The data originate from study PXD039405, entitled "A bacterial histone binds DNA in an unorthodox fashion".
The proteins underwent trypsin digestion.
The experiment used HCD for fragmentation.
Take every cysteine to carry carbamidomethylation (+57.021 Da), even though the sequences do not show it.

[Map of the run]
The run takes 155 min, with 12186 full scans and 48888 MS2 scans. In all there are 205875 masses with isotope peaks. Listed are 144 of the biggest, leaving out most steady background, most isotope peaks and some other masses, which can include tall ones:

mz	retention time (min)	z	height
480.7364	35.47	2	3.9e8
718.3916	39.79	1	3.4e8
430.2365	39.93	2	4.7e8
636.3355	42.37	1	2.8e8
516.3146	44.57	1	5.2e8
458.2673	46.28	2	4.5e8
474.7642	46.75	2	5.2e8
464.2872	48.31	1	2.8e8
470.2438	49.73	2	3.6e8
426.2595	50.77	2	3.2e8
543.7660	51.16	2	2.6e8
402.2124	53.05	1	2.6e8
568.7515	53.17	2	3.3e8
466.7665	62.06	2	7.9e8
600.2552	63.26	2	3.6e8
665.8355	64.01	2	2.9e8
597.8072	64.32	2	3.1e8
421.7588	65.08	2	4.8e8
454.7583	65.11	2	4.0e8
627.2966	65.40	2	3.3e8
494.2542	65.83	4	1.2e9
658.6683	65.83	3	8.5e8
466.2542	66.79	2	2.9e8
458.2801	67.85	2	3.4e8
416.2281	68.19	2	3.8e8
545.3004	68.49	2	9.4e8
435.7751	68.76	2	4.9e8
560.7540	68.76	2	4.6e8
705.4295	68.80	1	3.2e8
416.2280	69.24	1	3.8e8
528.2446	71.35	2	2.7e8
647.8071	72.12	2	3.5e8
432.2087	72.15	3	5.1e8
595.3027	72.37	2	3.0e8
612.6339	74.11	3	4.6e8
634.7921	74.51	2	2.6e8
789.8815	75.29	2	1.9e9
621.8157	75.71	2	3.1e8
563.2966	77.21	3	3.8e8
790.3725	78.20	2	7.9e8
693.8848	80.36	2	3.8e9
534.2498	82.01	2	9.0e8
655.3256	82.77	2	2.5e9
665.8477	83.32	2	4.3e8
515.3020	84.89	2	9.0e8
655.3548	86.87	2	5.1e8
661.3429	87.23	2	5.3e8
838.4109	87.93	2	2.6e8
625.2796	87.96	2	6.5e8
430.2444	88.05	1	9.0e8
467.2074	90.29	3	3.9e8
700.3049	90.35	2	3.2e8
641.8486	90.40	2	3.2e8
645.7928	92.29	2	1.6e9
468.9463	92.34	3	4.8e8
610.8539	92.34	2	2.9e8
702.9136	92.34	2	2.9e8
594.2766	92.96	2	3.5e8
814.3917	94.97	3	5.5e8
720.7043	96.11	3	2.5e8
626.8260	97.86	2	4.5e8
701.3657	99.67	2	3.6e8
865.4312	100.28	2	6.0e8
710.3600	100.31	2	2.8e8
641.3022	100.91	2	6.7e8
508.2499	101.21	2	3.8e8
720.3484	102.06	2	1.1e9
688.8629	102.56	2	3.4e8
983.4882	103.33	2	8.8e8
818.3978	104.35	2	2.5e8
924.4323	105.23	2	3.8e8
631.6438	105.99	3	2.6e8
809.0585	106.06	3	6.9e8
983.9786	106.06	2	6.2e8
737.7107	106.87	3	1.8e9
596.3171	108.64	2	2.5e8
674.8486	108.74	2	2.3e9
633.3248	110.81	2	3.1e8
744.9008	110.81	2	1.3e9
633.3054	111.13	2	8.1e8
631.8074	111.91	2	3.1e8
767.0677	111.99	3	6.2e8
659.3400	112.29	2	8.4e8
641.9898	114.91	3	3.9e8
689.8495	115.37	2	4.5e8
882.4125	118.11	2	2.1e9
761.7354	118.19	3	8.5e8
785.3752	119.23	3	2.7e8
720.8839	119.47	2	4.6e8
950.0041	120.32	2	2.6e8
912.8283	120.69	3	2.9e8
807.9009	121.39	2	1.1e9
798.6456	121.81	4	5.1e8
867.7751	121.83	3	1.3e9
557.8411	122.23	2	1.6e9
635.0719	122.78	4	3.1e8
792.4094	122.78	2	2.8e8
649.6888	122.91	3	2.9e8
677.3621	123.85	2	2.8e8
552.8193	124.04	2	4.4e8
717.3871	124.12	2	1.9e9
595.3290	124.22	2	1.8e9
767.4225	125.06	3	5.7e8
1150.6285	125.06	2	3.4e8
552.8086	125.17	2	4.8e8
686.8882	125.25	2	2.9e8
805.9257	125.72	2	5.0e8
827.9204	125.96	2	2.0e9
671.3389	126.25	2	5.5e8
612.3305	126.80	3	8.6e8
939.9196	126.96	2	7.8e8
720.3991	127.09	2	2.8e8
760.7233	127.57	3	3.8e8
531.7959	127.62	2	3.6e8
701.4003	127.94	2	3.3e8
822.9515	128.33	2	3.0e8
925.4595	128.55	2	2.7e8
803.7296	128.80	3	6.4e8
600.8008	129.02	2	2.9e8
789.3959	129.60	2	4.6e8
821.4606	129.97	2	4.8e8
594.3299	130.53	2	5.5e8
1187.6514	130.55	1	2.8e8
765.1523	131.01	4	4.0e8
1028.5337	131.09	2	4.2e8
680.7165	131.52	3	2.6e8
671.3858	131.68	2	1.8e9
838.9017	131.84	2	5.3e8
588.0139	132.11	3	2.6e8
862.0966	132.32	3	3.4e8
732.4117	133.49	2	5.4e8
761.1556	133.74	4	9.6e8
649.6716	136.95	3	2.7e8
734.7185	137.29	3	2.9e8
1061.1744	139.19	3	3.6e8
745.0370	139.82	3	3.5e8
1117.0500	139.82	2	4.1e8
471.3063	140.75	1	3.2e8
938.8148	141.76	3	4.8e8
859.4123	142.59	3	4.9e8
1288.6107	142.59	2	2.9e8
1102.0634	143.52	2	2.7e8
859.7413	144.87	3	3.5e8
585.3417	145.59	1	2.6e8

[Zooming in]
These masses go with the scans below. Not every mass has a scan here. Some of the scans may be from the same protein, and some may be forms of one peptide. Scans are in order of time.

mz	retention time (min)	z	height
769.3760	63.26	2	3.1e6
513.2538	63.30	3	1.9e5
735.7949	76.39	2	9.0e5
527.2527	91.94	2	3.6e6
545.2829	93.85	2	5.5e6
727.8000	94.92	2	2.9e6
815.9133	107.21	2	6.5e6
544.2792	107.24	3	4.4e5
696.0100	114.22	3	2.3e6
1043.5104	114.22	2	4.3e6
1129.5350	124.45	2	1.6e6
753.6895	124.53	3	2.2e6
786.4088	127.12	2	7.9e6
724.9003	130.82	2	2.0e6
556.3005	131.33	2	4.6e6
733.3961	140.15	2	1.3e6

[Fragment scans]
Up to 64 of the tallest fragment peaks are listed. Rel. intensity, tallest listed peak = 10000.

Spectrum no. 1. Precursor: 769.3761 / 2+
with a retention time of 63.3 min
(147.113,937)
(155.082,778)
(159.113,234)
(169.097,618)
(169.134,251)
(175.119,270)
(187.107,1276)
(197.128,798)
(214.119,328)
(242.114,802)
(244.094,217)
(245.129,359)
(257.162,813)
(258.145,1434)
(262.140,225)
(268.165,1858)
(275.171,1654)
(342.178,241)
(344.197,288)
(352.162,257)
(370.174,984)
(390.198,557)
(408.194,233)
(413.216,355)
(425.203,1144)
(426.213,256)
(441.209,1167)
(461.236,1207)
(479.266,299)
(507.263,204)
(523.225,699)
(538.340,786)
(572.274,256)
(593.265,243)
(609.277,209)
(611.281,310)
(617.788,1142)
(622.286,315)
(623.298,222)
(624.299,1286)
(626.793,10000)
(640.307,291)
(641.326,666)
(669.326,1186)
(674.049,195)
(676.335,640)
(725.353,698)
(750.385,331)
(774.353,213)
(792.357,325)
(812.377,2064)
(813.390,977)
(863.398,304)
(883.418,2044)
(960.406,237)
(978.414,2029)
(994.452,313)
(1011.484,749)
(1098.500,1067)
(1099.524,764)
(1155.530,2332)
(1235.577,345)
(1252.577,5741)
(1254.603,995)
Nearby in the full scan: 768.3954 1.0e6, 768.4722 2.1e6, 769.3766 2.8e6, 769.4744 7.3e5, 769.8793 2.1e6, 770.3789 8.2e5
Best candidate: VSVPGSQASTYADQK
Reliability: almost certain, 99%
Assigned peaks: {"147.113": "y1", "155.082": "internal PG", "159.113": "a2", "169.097": "b2-H2O", "169.134": "internal VP-CO", "187.107": "b2", "197.128": "internal VP", "242.114": "internal PGS", "244.094": "internal DQ", "257.162": "y2-H2O", "258.145": "y2-NH3", "268.165": "b3-H2O", "275.171": "y2", "370.174": "internal PGSQ", "390.198": "y3", "441.209": "internal PGSQA", "461.236": "y4", "617.788": "y12-H2O(2+)", "624.299": "y5", "626.793": "y12(2+)", "676.335": "y13(2+)", "725.353": "y6", "812.377": "y7", "883.418": "y8", "994.452": "y9-NH3", "1011.484": "y9", "1098.500": "y10", "1155.530": "y11", "1252.577": "y12"}

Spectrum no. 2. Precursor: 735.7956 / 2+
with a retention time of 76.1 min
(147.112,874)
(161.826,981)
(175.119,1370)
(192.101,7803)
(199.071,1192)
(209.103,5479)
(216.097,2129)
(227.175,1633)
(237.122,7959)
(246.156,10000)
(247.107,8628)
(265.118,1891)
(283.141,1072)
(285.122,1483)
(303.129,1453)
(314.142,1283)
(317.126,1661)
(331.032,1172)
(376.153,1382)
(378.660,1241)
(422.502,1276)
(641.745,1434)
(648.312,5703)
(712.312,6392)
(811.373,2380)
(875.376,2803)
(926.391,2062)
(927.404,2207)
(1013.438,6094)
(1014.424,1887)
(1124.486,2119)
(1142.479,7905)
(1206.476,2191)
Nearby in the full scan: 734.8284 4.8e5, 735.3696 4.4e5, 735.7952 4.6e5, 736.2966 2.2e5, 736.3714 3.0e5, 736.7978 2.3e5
Best candidate: YTESDYGM[+15.9949]FDAR
Reliability: highly likely, 90%
Assigned peaks: {"175.119": "y1", "237.122": "a2", "246.156": "y2", "247.107": "b2-H2O", "265.118": "b2", "376.153": "b3-H2O", "648.312": "y6-CH4SO", "712.312": "y6", "811.373": "y7-CH4SO", "875.376": "y7", "1013.438": "y9-CH4SO", "1142.479": "y10-CH4SO", "1206.476": "y10"}

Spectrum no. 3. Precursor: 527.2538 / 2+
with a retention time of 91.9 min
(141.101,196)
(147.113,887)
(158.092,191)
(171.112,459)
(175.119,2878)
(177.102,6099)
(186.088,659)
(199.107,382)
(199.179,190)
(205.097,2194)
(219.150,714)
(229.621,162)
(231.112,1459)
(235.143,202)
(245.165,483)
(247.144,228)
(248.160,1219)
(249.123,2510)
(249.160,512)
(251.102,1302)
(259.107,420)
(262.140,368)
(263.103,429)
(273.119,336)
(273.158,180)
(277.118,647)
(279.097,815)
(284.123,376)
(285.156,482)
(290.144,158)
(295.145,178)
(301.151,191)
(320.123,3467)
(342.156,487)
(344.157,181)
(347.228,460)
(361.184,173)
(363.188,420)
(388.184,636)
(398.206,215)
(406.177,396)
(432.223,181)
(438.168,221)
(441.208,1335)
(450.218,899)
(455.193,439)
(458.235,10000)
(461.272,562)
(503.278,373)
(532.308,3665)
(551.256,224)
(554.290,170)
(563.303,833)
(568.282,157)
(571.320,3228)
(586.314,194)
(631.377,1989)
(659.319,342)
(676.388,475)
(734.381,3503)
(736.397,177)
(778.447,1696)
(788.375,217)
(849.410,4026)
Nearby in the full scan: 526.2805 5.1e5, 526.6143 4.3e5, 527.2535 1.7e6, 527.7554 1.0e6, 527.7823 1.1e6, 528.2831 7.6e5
Best candidate: GFDYLPADR
Reliability: almost certain, 99%
Assigned peaks: {"158.092": "y1-NH3", "175.119": "y1", "177.102": "a2", "205.097": "b2", "229.621": "y4(2+)", "251.102": "internal DY-CO", "263.103": "internal FD", "273.119": "y2-NH3", "279.097": "internal DY", "284.123": "internal PAD", "290.144": "y2", "320.123": "b3", "344.157": "y3-NH3", "361.184": "y3", "441.208": "y4-NH3", "458.235": "y4", "554.290": "y5-NH3", "571.320": "y5", "734.381": "y6", "849.410": "y7"}
Likely interfering peptide: EFFVANVTK/2 at m/z 527.78, with y1 147.113, y2 248.160, b2 277.118, y3 347.228, y4 461.272, y5 532.308, y6 631.377, y7 778.447

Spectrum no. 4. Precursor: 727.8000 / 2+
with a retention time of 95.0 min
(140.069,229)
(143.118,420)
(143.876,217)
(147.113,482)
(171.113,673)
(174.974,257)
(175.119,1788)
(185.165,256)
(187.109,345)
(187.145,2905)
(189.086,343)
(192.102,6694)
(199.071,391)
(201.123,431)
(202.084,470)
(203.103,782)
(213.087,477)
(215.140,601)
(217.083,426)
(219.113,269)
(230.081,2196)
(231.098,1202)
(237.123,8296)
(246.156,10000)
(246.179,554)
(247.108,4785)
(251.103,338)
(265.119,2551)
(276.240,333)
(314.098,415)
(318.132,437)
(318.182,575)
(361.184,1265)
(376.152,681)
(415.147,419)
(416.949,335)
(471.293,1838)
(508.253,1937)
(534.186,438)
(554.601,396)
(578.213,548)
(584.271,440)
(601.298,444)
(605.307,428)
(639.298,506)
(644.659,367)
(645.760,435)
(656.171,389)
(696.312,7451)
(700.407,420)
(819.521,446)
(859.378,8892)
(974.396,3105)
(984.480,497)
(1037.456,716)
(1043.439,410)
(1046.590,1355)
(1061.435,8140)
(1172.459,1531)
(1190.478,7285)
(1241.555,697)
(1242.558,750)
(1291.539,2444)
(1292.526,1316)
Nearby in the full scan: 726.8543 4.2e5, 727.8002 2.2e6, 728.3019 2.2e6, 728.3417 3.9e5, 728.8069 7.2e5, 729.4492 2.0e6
Against scan 2, this peptide measures about 15.99 Da lighter. Recurring here: that scan's b2, y1 and y2. Shifted by that mass: scan 2's y6 to 696.312, y7 to 859.378, y10 to 1190.478.
Best candidate: YTESDYGMFDAR
Reliability: almost certain, 99%
Assigned peaks: {"175.119": "y1", "189.086": "internal ES-CO", "199.071": "internal ES-H2O", "203.103": "internal TE-CO", "213.087": "internal TE-H2O", "217.083": "internal ES", "231.098": "internal TE", "237.123": "a2", "246.156": "y2", "247.108": "b2-H2O", "265.119": "b2", "318.132": "internal TES", "361.184": "y3", "376.152": "b3-H2O", "508.253": "y4", "578.213": "b5-H2O", "639.298": "y5", "696.312": "y6", "859.378": "y7", "974.396": "y8", "1061.435": "y9", "1172.459": "y10-H2O", "1190.478": "y10", "1291.539": "y11"}

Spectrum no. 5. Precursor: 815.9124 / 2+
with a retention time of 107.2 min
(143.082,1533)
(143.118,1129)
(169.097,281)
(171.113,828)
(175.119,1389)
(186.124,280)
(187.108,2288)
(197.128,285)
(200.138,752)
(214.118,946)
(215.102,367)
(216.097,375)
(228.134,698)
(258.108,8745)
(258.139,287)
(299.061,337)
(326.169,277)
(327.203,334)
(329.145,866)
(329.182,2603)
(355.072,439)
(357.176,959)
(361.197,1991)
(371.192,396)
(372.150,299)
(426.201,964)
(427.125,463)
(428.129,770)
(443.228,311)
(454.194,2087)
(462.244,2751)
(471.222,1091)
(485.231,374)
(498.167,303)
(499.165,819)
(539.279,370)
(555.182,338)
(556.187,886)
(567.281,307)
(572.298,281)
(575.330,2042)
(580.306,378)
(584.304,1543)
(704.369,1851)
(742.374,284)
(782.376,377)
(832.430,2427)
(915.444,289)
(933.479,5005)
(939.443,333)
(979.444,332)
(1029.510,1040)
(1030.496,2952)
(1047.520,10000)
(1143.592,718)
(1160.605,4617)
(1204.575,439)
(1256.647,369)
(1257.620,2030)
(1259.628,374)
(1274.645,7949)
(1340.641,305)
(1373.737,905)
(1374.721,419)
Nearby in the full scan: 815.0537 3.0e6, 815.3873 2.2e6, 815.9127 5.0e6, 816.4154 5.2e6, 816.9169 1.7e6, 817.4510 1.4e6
Best candidate: AADVNLNTQELTWR
Reliability: almost certain, 99%
Assigned peaks: {"143.082": "b2", "175.119": "y1", "186.124": "internal VN-CO", "187.108": "internal DV-CO", "200.138": "internal NL-CO", "214.118": "internal VN", "215.102": "internal DV", "216.097": "internal NT", "228.134": "internal NL", "258.108": "b3", "327.203": "internal VNL", "329.145": "internal DVN", "329.182": "a4", "357.176": "b4", "361.197": "y2", "371.192": "internal QEL", "454.194": "b5-NH3", "462.244": "y3", "471.222": "b5", "567.281": "b6-NH3", "572.298": "y9-NH3(2+)", "575.330": "y4", "584.304": "b6", "704.369": "y5", "832.430": "y6", "933.479": "y7", "1029.510": "y8-H2O", "1030.496": "y8-NH3", "1047.520": "y8", "1160.605": "y9", "1256.647": "y10-H2O", "1257.620": "y10-NH3", "1274.645": "y10"}

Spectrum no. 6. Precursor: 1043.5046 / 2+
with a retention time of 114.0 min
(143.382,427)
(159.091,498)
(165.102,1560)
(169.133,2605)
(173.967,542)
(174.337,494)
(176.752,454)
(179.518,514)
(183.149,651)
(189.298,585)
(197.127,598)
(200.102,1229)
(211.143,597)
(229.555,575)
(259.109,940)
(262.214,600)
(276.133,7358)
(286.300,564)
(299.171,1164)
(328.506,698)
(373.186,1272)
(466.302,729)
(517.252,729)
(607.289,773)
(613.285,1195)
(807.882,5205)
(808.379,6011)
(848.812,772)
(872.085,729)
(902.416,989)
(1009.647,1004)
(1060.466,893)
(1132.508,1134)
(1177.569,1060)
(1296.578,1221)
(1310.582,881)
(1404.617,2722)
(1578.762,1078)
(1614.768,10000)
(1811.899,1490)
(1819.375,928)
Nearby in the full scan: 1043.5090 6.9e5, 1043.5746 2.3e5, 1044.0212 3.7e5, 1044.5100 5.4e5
Best candidate: FQPVPLSGQETFYTADSAK
Reliability: highly likely, 90%
Assigned peaks: {"169.133": "internal PV-CO", "183.149": "internal PL-CO", "197.127": "internal PV", "211.143": "internal PL", "259.109": "b2-NH3", "276.133": "b2", "373.186": "b3", "807.882": "y15(2+)", "808.379": "y15(2+) 13C", "902.416": "y8", "1132.508": "y10", "1404.617": "y13", "1578.762": "b14-NH3", "1614.768": "y15"}

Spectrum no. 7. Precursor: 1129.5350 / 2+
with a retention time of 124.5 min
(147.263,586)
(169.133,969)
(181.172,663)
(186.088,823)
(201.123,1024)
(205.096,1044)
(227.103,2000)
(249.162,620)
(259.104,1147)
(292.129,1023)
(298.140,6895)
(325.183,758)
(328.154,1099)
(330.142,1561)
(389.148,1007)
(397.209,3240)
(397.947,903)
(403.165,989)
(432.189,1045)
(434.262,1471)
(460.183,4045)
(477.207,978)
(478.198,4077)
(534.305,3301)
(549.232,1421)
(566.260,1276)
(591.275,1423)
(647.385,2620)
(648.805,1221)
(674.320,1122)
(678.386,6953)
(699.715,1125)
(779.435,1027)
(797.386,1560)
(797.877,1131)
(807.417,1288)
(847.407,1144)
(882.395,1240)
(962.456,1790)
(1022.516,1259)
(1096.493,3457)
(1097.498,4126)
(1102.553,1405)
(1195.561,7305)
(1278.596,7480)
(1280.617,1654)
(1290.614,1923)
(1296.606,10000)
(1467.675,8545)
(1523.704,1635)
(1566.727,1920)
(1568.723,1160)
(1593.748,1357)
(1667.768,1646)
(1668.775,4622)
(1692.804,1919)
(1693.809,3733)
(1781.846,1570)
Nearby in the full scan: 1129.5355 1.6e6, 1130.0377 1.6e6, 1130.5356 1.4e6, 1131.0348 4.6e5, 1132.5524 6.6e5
Best candidate: DFGSAITVGSDGEENTPFTSVK
Reliability: highly likely, 90%
Assigned peaks: {"292.129": "a3", "389.148": "b4-H2O", "434.262": "y4", "460.183": "b5-H2O", "478.198": "b5", "591.275": "b6", "674.320": "b7-H2O", "678.386": "y6", "779.435": "y7", "1022.516": "y9", "1467.675": "y14", "1566.727": "y15", "1667.768": "y16"}
Likely interfering peptide: PVSLHLCCEVTPEAVFGSNAA/2 at m/z 1129.53, with b5 534.305, y6 566.260, b6 647.385, b7 807.417, y10 962.456, b9 1096.493, b10 1195.561, b11 1296.606, b14 1593.748, b15 1692.804

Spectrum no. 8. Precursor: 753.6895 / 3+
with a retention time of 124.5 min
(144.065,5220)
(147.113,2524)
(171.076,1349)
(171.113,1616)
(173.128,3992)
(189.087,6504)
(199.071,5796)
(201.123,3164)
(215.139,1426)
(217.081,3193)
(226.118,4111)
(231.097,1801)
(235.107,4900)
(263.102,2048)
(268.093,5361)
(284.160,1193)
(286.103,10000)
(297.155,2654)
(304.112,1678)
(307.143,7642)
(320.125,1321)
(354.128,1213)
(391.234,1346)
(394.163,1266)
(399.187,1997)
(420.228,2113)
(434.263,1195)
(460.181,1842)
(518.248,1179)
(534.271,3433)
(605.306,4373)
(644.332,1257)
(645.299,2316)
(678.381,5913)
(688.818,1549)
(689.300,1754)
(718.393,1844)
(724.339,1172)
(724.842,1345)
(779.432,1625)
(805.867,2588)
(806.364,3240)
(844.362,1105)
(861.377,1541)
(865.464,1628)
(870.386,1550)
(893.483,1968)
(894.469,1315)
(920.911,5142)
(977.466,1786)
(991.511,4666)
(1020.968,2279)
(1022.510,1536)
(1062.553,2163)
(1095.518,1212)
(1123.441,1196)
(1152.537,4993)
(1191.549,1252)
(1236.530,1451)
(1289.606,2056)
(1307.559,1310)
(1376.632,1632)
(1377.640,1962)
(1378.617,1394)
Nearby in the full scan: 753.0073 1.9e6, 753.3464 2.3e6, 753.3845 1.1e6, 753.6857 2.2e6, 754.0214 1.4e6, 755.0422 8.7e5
Best candidate: DFGSAITVGSDGEENTPFTSVK via the M+1 peak
Reliability: highly likely, 90%
Assigned peaks: {"147.113": "y1", "235.107": "a2", "263.102": "b2", "320.125": "b3", "434.263": "y4", "460.181": "b5-H2O", "678.381": "y6", "779.432": "y7", "893.483": "y8", "1022.510": "y9", "1191.549": "y11-NH3", "1236.530": "b13"}

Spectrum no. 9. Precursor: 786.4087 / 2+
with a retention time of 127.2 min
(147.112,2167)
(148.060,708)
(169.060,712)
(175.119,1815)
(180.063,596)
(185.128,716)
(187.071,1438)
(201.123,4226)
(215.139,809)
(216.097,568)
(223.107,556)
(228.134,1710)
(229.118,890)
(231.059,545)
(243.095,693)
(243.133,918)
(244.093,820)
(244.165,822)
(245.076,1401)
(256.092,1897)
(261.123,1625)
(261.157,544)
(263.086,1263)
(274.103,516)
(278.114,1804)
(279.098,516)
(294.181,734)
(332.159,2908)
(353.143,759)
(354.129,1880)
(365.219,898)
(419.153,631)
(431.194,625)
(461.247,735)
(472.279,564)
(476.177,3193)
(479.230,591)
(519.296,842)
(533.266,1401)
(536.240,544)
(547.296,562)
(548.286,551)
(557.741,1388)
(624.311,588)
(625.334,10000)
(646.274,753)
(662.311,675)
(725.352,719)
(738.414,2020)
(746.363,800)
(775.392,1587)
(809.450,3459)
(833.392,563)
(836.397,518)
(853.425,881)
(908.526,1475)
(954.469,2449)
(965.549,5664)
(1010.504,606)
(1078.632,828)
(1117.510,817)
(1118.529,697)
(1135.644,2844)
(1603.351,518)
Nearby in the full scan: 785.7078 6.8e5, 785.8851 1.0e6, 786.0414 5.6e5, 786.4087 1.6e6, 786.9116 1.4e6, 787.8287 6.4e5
Best candidate: EGSYGLGVALPYAFK
Reliability: almost certain, 99%
Assigned peaks: {"147.112": "y1", "169.060": "b2-H2O", "185.128": "internal AL", "187.071": "b2", "228.134": "internal GLG", "256.092": "b3-H2O", "261.123": "internal PY", "274.103": "b3", "294.181": "y2", "332.159": "internal PYA", "365.219": "y3", "419.153": "b4-H2O", "476.177": "b5-H2O", "479.230": "internal PYAF", "625.334": "y5", "646.274": "b7-H2O", "738.414": "y6", "809.450": "y7", "908.526": "y8", "965.549": "y9", "1078.632": "y10", "1135.644": "y11"}

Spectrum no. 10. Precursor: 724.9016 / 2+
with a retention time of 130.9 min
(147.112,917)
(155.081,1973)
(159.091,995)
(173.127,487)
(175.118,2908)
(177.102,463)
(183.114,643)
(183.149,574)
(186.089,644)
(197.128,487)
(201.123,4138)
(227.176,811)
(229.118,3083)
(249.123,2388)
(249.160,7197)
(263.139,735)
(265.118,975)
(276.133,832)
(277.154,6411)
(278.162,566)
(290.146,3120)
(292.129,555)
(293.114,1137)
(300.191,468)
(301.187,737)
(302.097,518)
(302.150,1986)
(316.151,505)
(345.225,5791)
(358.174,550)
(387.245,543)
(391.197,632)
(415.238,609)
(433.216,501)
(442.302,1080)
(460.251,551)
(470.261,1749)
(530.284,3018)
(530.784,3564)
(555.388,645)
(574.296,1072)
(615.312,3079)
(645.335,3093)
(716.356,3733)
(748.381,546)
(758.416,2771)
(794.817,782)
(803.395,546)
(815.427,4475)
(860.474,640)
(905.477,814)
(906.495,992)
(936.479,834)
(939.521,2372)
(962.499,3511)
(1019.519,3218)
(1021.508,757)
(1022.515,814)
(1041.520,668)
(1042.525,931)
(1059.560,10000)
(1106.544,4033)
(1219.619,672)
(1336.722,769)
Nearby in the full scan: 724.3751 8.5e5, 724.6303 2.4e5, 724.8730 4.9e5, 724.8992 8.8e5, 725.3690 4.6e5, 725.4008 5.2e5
Best candidate: LYLPGFLANN[+0.9840]GIR
Reliability: almost certain, 99%
Assigned peaks: {"155.081": "internal PG", "175.118": "y1", "186.089": "internal AN", "249.160": "a2", "277.154": "b2", "302.150": "internal PGF", "345.225": "y3", "460.251": "y4", "530.284": "y10(2+)", "530.784": "y10(2+) 13C", "574.296": "y5", "645.335": "y6", "758.416": "y7", "905.477": "y8", "962.499": "y9", "1042.525": "y10-NH3", "1059.560": "y10"}

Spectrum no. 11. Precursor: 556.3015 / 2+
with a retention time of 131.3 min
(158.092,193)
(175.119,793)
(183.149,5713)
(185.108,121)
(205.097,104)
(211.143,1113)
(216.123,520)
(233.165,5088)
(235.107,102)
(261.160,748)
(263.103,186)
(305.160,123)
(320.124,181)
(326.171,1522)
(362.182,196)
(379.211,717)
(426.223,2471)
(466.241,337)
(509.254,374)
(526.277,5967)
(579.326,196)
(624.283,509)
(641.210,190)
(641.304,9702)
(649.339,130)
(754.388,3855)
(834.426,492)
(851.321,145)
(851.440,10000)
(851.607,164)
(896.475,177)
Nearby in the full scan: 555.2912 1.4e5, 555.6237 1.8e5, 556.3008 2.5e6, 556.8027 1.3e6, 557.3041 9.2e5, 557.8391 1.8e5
Best candidate: FLPIDFGFR
Reliability: almost certain, 99%
Assigned peaks: {"158.092": "y1-NH3", "175.119": "y1", "183.149": "internal LP-CO", "205.097": "internal FG", "211.143": "internal LP", "233.165": "a2", "235.107": "internal DF-CO", "261.160": "b2", "263.103": "internal DF", "305.160": "y2-NH3", "320.124": "internal DFG", "326.171": "internal PID", "362.182": "y3-NH3", "379.211": "y3", "426.223": "y7(2+)", "509.254": "y4-NH3", "526.277": "y4", "624.283": "y5-NH3", "641.304": "y5", "754.388": "y6", "851.440": "y7"}

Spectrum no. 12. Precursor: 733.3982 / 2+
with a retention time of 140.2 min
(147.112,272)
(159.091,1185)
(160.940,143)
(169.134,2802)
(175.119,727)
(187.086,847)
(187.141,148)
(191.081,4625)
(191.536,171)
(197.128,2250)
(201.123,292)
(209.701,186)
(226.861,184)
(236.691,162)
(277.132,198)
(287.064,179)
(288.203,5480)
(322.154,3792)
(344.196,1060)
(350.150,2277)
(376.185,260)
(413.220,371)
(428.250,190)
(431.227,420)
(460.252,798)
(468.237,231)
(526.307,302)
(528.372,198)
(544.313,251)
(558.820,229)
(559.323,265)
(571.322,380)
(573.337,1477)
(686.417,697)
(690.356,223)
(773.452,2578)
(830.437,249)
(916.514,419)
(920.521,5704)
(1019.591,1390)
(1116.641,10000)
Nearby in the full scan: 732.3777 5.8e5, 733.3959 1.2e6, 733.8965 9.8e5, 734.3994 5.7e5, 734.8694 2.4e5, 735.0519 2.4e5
Best candidate: YWPVFSILGDIR
Reliability: almost certain, 99%
Assigned peaks: {"159.091": "imm. W", "169.134": "internal PV-CO", "175.119": "y1", "197.128": "internal PV", "201.123": "internal SI", "288.203": "y2", "322.154": "a2", "344.196": "internal PVF", "350.150": "b2", "431.227": "internal PVFS", "460.252": "y4", "544.313": "internal PVFSI", "558.820": "y10(2+)", "559.323": "y10(2+) 13C", "573.337": "y5", "686.417": "y6", "773.452": "y7", "920.521": "y8", "1019.591": "y9", "1116.641": "y10"}

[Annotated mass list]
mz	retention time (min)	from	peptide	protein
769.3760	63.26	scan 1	VSVPGSQASTYADQK	Uncharacterized protein (Q6MN17)
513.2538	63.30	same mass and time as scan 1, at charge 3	VSVPGSQASTYADQK	Uncharacterized protein (Q6MN17)
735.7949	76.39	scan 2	YTESDYGM[+15.9949]FDAR	Uncharacterized protein (Q6MN17)
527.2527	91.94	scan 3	GFDYLPADR	Uncharacterized protein (Q6MN17)
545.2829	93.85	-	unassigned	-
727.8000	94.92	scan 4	YTESDYGMFDAR	Uncharacterized protein (Q6MN17)
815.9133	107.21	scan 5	AADVNLNTQELTWR	Uncharacterized protein (Q6MN17)
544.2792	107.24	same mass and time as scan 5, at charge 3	AADVNLNTQELTWR	Uncharacterized protein (Q6MN17)
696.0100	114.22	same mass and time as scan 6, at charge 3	FQPVPLSGQETFYTADSAK	Uncharacterized protein (Q6MN17)
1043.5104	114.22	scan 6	FQPVPLSGQETFYTADSAK	Uncharacterized protein (Q6MN17)
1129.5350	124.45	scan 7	DFGSAITVGSDGEENTPFTSVK	Uncharacterized protein (Q6MN17)
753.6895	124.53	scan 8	DFGSAITVGSDGEENTPFTSVK via the M+1 peak	Uncharacterized protein (Q6MN17)
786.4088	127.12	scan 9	EGSYGLGVALPYAFK	Uncharacterized protein (Q6MN17)
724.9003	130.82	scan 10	LYLPGFLANN[+0.9840]GIR	Uncharacterized protein (Q6MN17)
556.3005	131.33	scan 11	FLPIDFGFR	Uncharacterized protein (Q6MN17)
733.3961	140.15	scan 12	YWPVFSILGDIR	Uncharacterized protein (Q6MN17)

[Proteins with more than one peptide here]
- Scans 1, 2, 3, 4, 5, 6, 7, 8, 9, 10, 11 and 12: 10 peptides of Uncharacterized protein (Bd1448, Q6MN17). These scans cover residues 578-608, 635-656, 662-673, 676-704, 731-745, 796-808, 840-848 and 912-920 of its 943 residues.